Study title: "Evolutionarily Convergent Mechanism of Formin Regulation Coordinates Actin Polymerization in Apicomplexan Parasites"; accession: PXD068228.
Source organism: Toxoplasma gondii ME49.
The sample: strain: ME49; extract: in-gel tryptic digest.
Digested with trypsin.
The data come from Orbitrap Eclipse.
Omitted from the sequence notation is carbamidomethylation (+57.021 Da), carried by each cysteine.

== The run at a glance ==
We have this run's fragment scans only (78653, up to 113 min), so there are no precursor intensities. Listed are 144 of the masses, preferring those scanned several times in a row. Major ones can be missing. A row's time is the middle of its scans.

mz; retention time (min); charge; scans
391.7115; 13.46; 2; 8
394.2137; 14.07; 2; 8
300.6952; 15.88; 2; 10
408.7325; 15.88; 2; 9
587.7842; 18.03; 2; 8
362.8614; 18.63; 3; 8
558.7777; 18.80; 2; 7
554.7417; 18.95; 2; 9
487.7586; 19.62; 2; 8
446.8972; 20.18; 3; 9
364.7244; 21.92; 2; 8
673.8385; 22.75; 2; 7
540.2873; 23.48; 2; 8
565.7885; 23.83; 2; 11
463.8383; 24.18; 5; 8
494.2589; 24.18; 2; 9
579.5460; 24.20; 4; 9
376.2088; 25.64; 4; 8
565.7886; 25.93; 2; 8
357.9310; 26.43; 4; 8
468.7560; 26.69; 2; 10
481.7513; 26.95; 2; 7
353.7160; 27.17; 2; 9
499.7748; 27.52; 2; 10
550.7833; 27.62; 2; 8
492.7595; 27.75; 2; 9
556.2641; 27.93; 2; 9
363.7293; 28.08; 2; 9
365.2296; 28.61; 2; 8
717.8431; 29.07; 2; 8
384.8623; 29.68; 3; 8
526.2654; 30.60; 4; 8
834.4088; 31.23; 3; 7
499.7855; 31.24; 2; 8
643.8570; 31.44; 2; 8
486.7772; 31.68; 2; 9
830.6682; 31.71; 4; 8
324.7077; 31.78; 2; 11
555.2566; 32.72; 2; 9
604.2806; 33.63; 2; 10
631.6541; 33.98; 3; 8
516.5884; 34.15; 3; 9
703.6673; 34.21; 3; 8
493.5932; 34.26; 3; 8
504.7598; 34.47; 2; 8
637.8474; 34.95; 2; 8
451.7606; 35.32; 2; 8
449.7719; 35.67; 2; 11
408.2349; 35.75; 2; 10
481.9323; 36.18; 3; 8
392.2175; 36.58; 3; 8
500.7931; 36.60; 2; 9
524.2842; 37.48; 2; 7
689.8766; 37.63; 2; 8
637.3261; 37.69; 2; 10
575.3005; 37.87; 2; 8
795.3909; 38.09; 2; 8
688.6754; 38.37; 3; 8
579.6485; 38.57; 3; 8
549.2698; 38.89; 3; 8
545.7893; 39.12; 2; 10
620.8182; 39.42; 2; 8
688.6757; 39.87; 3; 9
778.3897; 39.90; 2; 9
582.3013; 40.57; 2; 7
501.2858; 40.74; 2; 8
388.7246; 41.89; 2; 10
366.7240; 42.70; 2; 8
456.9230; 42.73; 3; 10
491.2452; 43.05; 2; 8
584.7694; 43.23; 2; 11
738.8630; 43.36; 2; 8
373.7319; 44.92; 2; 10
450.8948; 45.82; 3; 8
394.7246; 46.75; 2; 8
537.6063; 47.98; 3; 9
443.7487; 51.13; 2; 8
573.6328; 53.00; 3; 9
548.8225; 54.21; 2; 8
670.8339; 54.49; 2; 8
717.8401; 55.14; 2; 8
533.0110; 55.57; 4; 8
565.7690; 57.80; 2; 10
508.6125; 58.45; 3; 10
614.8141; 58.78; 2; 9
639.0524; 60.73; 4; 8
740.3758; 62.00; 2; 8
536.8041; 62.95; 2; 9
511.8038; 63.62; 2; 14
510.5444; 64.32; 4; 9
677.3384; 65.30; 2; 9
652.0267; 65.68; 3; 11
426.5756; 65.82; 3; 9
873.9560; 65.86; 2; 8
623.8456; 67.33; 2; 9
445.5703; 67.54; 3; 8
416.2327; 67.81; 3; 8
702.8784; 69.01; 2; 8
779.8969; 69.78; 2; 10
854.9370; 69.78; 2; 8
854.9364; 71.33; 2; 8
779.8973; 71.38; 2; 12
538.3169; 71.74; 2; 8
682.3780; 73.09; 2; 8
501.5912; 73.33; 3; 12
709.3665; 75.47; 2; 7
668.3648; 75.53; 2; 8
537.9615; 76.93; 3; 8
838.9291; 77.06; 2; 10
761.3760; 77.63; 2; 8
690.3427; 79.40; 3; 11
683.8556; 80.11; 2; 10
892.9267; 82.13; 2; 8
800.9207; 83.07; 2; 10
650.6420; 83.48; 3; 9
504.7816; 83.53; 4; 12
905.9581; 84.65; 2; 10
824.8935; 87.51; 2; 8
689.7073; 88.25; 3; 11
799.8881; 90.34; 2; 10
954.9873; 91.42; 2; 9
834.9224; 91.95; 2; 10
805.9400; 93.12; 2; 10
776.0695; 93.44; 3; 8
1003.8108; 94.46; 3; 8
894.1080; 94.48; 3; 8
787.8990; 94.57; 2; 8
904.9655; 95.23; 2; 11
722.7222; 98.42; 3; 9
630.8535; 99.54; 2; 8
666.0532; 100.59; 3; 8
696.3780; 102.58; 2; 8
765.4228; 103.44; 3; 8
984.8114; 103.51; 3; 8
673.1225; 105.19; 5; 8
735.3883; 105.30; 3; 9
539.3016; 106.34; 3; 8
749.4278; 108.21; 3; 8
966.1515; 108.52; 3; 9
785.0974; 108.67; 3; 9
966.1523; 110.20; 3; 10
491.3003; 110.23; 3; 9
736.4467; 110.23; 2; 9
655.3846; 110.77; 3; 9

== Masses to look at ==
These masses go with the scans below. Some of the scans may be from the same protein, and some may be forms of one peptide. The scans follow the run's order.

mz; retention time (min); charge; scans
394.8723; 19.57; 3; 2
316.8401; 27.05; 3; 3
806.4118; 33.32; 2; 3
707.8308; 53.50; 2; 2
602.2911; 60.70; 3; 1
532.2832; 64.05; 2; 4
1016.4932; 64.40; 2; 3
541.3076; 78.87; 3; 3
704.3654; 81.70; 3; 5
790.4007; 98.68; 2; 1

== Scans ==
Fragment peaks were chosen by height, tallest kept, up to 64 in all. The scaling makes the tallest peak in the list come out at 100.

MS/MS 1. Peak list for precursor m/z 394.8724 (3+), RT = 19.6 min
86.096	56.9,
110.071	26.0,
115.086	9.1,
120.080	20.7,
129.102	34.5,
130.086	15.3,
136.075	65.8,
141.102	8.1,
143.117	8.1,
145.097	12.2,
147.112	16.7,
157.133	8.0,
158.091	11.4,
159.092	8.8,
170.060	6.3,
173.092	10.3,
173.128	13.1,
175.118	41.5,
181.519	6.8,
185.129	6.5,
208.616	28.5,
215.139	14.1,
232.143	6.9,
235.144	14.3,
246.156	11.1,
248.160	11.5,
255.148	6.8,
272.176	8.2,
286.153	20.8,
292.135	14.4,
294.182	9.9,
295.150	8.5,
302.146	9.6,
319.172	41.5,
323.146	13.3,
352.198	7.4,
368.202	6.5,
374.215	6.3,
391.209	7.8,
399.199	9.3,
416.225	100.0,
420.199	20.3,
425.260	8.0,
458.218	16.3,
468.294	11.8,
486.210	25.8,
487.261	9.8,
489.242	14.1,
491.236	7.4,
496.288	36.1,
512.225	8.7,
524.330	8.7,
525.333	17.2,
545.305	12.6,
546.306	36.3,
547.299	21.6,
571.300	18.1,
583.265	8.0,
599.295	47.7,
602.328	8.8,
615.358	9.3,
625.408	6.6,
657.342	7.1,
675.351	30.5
Peptide candidates:
* GGAHYLPAPSGR (prob. 99%)
Matched peaks:
416.225	y4
136.075	imm(Y)
86.096	imm(L/I)
599.295	b6
175.118	y1
319.172	y3
208.616	y4(2+)
110.071	imm(H)
486.210	b5
571.300	a6
458.218	a5
323.146	b4
158.091	a3
487.261	y5
302.146	y3-NH3
399.199	y4-NH3
295.150	a4
232.143	y2

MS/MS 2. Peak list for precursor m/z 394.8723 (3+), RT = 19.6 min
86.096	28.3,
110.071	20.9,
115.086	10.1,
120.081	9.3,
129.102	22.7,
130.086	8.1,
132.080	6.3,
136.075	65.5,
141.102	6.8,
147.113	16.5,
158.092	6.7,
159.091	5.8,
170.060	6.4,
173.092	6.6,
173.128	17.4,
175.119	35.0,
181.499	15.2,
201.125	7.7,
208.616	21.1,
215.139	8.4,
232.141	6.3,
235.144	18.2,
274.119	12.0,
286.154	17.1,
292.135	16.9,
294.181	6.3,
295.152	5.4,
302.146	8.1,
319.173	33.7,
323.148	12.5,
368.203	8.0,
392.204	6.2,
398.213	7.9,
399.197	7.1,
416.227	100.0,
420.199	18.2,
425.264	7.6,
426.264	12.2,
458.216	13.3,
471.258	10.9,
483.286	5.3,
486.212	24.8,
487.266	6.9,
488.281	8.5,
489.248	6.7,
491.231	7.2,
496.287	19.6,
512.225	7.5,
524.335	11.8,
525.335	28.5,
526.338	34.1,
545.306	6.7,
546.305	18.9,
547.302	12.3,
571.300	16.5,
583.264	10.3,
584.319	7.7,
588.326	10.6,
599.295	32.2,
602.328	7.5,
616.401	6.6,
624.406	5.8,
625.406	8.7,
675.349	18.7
The same precursor as scan 1 and at about the same time. Recurring here: that scan's b5, b6, y1, y2, y3, y4, y4(2+) and y5.
Peptide candidates:
* GGAHYLPAPSGR (prob. 99%)
Matched peaks:
416.227	y4
136.075	imm(Y)
175.119	y1
319.173	y3
599.295	b6
86.096	imm(L/I)
486.212	b5
208.616	y4(2+)
110.071	imm(H)
571.300	a6
458.216	a5
323.148	b4
302.146	y3-NH3
398.213	y4-H2O
584.319	y6
399.197	y4-NH3
487.266	y5
158.092	a3
232.141	y2
295.152	a4

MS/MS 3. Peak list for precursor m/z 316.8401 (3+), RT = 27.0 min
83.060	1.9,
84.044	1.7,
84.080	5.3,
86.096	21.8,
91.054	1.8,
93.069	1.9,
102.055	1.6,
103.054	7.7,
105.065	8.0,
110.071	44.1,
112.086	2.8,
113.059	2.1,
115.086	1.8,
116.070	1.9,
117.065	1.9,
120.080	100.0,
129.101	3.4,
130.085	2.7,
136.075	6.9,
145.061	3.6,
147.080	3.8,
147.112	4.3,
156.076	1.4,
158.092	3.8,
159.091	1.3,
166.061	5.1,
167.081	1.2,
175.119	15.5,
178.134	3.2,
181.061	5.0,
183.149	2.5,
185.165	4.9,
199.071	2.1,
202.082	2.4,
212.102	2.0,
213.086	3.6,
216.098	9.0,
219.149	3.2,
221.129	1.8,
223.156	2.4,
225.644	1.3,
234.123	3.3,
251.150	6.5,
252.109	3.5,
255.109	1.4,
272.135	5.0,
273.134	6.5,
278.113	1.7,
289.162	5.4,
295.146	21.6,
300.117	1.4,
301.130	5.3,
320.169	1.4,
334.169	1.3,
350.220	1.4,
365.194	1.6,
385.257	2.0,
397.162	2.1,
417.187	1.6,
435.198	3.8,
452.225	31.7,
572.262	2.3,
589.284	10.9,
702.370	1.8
Peptide candidates:
* FVLHYNR (prob. 99%)
Matched peaks:
120.080	imm(F)
110.071	imm(H)
452.225	y3
86.096	imm(L/I)
295.146	y4(2+)
175.119	y1
589.284	y4
136.075	imm(Y)
251.150	int. LH
273.134	int. HY-CO
289.162	y2
301.130	int. HY
272.135	y2-NH3
435.198	y3-NH3
158.092	y1-NH3
219.149	a2
112.086	imm(R-NH3)
223.156	int. LH-CO
572.262	y4-NH3
702.370	y5
278.113	int. YN
350.220	int. VLH

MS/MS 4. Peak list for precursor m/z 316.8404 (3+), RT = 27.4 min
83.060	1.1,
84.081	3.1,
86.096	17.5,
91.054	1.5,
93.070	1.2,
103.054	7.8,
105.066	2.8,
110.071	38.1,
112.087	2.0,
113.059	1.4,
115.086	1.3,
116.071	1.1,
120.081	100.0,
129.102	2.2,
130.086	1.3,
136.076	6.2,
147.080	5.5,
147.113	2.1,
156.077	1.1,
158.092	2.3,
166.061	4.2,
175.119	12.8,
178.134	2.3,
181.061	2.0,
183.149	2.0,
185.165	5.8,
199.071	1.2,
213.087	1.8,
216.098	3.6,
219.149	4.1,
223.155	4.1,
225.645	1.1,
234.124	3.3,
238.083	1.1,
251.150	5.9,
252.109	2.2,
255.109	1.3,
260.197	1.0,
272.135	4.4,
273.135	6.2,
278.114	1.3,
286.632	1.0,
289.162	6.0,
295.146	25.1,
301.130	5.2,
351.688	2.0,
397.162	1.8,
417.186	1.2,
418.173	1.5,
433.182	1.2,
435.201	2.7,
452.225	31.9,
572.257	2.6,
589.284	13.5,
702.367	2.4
Same precursor as scan 3 and at about the same time. The peaks in common include that scan's y1, y2, y3, y4, y4(2+) and y5.
Peptide candidates:
* FVLHYNR (prob. 99%)
Matched peaks:
120.081	imm(F)
110.071	imm(H)
452.225	y3
295.146	y4(2+)
86.096	imm(L/I)
589.284	y4
175.119	y1
273.135	int. HY-CO
136.076	imm(Y)
289.162	y2
251.150	int. LH
301.130	int. HY
272.135	y2-NH3
223.155	int. LH-CO
219.149	a2
435.201	y3-NH3
572.257	y4-NH3
702.367	y5
158.092	y1-NH3
112.087	imm(R-NH3)
351.688	y5(2+)
278.114	int. YN
286.632	y4-NH3(2+)

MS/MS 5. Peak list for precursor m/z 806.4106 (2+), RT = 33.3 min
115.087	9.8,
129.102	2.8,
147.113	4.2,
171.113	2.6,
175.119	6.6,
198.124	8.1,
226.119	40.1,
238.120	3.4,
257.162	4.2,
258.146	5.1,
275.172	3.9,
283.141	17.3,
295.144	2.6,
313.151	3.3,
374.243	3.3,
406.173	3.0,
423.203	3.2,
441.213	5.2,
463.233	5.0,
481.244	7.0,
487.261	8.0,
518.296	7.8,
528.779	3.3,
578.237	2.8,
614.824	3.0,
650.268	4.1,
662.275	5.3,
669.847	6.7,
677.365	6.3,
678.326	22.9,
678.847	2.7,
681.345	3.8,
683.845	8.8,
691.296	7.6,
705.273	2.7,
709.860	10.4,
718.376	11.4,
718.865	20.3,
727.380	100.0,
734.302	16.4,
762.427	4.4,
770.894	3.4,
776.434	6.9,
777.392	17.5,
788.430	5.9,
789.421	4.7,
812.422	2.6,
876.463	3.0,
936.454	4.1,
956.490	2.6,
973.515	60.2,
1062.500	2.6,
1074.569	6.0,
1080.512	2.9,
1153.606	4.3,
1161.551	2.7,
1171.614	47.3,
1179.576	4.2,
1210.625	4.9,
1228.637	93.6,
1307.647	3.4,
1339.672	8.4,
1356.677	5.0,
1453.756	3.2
Peptide candidates:
* ASPQGPTPVVCGSVQK (prob. 99%)
Matched peaks:
727.380	y14(2+)
1228.637	y12
973.515	y9
1171.614	y11
226.119	int. PQ
678.326	y6
718.865	y14-NH3(2+)
777.392	y7
283.141	int. PQG
718.376	y14-H2O(2+)
1339.672	y13-NH3
198.124	int. PQ-CO
487.261	y9(2+)
518.296	y5
481.244	int. PQGPT
669.847	y13-H2O(2+)
1074.569	y10
441.213	b5
258.146	y2-NH3
1356.677	y13
1210.625	y12-H2O
1153.606	y11-H2O
257.162	y2-H2O
147.113	y1
275.172	y2
238.120	b3-H2O
770.894	y15(2+)
374.243	y3
528.779	y10-H2O(2+)
313.151	int. SPQ
1453.756	y14
423.203	b5-H2O
876.463	y8
614.824	y12(2+)
129.102	y1-H2O
678.847	y13(2+)
956.490	y9-NH3

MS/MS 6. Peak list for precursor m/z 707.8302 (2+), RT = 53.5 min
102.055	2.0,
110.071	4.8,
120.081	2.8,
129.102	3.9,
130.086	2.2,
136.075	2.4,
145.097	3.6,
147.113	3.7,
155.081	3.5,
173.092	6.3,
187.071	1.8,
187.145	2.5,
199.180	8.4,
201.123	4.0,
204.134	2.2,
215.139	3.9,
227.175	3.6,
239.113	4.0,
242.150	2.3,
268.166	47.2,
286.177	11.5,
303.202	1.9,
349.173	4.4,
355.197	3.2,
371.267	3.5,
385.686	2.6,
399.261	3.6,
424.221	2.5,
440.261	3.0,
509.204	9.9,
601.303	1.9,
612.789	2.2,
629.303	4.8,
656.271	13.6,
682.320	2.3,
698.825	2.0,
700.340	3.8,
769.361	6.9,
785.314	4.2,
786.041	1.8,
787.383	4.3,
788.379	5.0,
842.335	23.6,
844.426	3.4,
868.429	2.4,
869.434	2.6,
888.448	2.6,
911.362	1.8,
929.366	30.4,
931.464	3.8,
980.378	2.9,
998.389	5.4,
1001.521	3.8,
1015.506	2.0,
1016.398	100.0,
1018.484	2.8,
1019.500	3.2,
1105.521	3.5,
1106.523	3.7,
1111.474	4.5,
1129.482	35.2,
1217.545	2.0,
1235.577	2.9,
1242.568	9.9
Peptide candidates:
* ATLLSSGEFCSDK (prob. 99%)
Matched peaks:
1016.398	y9
268.166	b3-H2O
1129.482	y10
929.366	y8
842.335	y7
656.271	y5
286.177	b3
1242.568	y11
509.204	y4
199.180	int. LL-CO
173.092	b2
998.389	y9-H2O
1111.474	y10-H2O
349.173	y3
785.314	y6
201.123	int. LS
129.102	y1-H2O
215.139	int. TL
147.113	y1
145.097	a2
399.261	b4
227.175	int. LL
371.267	a4
155.081	b2-H2O
120.081	imm(F)
888.448	b9-H2O
187.145	int. TL-CO
130.086	y1-NH3
612.789	y11-H2O(2+)
102.055	imm(E)
698.825	precursor-H2O(2+)
187.071	int. GE
911.362	y8-H2O

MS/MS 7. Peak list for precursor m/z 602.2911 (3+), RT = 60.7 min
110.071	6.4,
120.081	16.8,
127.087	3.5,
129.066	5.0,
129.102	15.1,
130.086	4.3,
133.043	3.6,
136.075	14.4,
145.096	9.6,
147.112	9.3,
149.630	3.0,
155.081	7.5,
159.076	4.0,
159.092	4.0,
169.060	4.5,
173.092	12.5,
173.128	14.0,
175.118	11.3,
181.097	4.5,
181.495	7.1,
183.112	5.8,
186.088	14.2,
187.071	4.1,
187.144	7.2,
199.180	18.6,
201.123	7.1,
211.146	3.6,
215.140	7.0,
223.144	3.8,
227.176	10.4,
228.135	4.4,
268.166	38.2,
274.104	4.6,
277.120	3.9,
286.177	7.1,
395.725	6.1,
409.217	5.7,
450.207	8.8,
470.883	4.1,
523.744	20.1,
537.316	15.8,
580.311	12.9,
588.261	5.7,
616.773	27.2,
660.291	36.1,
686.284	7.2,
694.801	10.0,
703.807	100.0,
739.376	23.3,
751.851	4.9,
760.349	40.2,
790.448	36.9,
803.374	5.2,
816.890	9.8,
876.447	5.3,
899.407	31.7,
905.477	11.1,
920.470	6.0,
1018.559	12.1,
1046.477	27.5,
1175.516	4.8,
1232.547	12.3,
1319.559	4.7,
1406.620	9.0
Against scan 6, this peptide measures about 390.21 Da heavier. The peaks in common include that scan's b2 and b3. Shifted by that mass: scan 6's y1 to 537.316 (y4 here), y3 to 739.376 (y6 here), y4 to 899.407 (y7 here), y5 to 1046.477 (y8 here), y6 to 1175.516 (y9 here).
Peptide candidates:
* ATLLSSGEFCSDKFSR (prob. 99%)
Matched peaks:
703.807	y12(2+)
760.349	y13(2+)
268.166	b3-H2O
660.291	y11(2+)
899.407	y7
1046.477	y8
616.773	y10(2+)
739.376	y6
523.744	y8(2+)
199.180	int. LL-CO
120.081	imm(F)
537.316	y4
173.128	int. LS-CO
173.092	b2
1232.547	y10
175.118	y1
227.176	int. LL
694.801	y12-H2O(2+)
816.890	y14(2+)
145.096	a2
450.207	y7(2+)
155.081	b2-H2O
187.144	int. TL-CO
286.177	b3
201.123	int. LS
215.140	int. TL
183.112	int. LS-H2O
588.261	y9(2+)
409.217	y3
1175.516	y9
274.104	int. SGE
169.060	int. GE-H2O
187.071	int. GE
159.076	int. GE-CO
277.120	int. EF
133.043	imm(C(cam))

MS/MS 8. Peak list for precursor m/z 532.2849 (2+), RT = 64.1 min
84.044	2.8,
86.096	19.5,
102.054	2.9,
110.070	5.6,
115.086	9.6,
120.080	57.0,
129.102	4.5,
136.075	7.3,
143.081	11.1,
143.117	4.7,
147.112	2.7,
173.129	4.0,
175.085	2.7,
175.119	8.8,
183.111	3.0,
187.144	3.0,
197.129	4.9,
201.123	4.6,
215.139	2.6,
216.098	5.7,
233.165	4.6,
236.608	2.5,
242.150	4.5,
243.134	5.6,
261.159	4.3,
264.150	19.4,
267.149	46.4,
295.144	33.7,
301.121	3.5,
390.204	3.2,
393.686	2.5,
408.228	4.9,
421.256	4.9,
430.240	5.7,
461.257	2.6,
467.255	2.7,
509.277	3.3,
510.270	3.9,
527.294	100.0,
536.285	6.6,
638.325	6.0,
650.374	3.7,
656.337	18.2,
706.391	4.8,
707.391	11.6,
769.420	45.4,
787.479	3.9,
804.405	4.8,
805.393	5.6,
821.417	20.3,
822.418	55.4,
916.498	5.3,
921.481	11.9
Peptide candidates:
* FFLEPPASR (prob. 99%)
Matched peaks:
527.294	y5
120.080	imm(F)
267.149	a2
769.420	y7
295.144	b2
86.096	imm(L/I)
264.150	y5(2+)
656.337	y6
175.119	y1
638.325	y6-H2O
430.240	y4
243.134	int. LE
408.228	b3
233.165	int. FL-CO
261.159	int. FL
510.270	y5-NH3
390.204	int. FLE
102.054	imm(E)
84.044	imm(E-H2O)
215.139	int. LE-CO

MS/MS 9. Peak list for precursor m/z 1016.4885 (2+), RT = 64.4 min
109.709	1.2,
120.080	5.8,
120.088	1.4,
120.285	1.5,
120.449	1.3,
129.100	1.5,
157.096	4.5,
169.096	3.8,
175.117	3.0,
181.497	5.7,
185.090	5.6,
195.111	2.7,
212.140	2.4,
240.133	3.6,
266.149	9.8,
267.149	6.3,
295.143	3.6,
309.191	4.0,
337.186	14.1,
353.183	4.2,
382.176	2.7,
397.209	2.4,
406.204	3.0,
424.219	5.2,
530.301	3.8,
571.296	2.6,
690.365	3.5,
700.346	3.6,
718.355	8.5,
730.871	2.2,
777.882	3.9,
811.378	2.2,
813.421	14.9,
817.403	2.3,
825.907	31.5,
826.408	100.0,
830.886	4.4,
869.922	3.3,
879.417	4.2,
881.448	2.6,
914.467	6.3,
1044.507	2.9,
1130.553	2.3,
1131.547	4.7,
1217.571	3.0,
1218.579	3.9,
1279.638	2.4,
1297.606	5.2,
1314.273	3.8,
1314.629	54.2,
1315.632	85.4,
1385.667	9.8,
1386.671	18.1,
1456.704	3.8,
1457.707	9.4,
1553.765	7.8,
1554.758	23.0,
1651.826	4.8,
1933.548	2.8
Peptide candidates:
* FFSPPAAPSSETPGENIQR (prob. 99%)
Matched peaks:
1315.632	y12 iso1
1314.629	y12
825.907	y16(2+)
813.421	y7
337.186	int. PPAA
266.149	int. PPA
1385.667	y13
718.355	b7
1553.765	y15
914.467	y8
267.149	a2
120.080	imm(F)
424.219	int. PAAPS
1297.606	y12-NH3
353.183	int. SPPA
1218.579	y11 iso1
530.301	y4
1456.704	y14
295.143	b2
700.346	b7-H2O
240.133	int. PAA
690.365	a7
1217.571	y11
175.117	y1
382.176	b3
1130.553	y10

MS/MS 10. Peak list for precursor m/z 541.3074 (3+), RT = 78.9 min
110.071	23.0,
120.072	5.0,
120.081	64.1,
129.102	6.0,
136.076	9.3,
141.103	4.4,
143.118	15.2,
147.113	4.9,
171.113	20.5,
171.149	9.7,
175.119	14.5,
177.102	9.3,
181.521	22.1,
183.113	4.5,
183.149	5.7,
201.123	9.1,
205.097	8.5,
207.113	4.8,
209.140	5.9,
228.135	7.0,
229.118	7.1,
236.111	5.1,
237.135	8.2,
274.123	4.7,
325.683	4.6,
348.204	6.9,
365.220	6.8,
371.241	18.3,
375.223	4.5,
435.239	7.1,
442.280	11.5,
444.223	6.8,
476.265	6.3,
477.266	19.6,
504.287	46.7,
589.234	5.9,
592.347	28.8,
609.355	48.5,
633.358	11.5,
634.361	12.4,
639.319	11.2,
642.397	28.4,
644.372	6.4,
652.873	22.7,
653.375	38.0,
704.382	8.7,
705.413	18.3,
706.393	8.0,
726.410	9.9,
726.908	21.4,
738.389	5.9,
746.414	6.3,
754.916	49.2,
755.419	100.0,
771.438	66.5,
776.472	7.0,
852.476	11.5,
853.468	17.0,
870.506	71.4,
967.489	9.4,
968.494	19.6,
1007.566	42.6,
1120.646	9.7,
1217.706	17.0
Peptide candidates:
* IGFSPLHVESLAPVR (prob. 99%)
Matched peaks:
870.506	y8
771.438	y7
120.081	imm(F)
754.916	y14(2+)
609.355	y11(2+)
504.287	y9(2+)
1007.566	y9
642.397	y6
110.071	imm(H)
652.873	y12(2+)
171.113	b2
371.241	y3
1217.706	y11
143.118	a2
175.119	y1
442.280	y4
726.410	y13(2+)
1120.646	y10
177.102	int. GF-CO
201.123	int. SL
205.097	int. GF
237.135	int. HV
229.118	int. VE
435.239	int. SPLH
348.204	int. PLH
209.140	int. HV-CO
183.113	int. SL-H2O

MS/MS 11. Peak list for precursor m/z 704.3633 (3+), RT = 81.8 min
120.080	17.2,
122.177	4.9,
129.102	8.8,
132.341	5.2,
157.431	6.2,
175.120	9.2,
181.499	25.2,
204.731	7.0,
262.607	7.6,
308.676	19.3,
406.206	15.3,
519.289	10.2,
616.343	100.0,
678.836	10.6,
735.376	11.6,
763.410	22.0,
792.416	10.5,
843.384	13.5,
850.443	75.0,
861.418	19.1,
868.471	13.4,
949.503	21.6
Peptide candidates:
* LKDQNFDISTVSFPLSSGR (prob. 90%)
Matched peaks:
616.343	y6
850.443	y8
763.410	y7
949.503	y9
308.676	y6(2+)
861.418	b7
120.080	imm(F)
406.206	y4
519.289	y5
175.120	y1

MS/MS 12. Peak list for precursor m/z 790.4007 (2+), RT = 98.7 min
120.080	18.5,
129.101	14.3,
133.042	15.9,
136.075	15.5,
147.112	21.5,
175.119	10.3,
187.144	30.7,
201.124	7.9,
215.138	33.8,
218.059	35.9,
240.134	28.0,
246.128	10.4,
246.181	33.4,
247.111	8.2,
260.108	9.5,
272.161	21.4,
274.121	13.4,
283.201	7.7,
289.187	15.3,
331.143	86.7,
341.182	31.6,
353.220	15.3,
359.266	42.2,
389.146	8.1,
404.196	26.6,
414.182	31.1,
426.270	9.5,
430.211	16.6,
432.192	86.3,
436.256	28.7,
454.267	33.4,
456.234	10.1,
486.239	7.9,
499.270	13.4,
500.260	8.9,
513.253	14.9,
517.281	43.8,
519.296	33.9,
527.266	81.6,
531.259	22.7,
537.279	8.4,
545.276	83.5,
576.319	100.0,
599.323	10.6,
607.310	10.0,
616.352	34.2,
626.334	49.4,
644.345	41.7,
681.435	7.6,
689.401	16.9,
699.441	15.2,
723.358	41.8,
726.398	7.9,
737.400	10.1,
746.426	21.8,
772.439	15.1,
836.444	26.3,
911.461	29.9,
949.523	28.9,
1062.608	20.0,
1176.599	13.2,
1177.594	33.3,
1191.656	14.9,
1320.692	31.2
Peptide candidates:
* VCEELLLWTFNR (prob. 90%)
Matched peaks:
723.358	y5
1320.692	y10
949.523	y7
836.444	y6
1062.608	y8
120.080	imm(F)
133.042	imm(C(cam))
1191.656	y9
175.119	y1
260.108	b2
537.279	y4
389.146	b3

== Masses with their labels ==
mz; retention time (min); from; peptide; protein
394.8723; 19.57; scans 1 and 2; GGAHYLPAPSGR; Dolichyl-diphosphooligosaccharide--protein glycosyltransferase (S8F2R5)
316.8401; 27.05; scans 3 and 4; FVLHYNR; Dolichyl-diphosphooligosaccharide--protein glycosyltransferase (S8F2R5)
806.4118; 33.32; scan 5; ASPQGPTPVVCGSVQK; Dolichyl-diphosphooligosaccharide--protein glycosyltransferase (S8F2R5)
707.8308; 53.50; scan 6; ATLLSSGEFCSDK; Dolichyl-diphosphooligosaccharide--protein glycosyltransferase (S8F2R5)
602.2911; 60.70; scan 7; ATLLSSGEFCSDKFSR; Dolichyl-diphosphooligosaccharide--protein glycosyltransferase (S8F2R5)
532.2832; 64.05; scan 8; FFLEPPASR; Dolichyl-diphosphooligosaccharide--protein glycosyltransferase (S8F2R5)
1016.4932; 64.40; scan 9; FFSPPAAPSSETPGENIQR; Dolichyl-diphosphooligosaccharide--protein glycosyltransferase (S8F2R5)
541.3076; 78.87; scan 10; IGFSPLHVESLAPVR; Dolichyl-diphosphooligosaccharide--protein glycosyltransferase (S8F2R5)
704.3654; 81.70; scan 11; LKDQNFDISTVSFPLSSGR; Dolichyl-diphosphooligosaccharide--protein glycosyltransferase (S8F2R5)
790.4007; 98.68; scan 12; VCEELLLWTFNR; Dolichyl-diphosphooligosaccharide--protein glycosyltransferase (S8F2R5)

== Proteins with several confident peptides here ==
- Scans 1, 2, 3, 4, 5, 6, 7, 8, 9, 10, 11 and 12: 10 peptides of Dolichyl-diphosphooligosaccharide--protein glycosyltransferase (TGME49_203970, S8F2R5). These scans cover residues 137-152, 174-192, 365-376, 449-464, 483-494, 558-566, 586-607 and 650-668 of its 680 residues.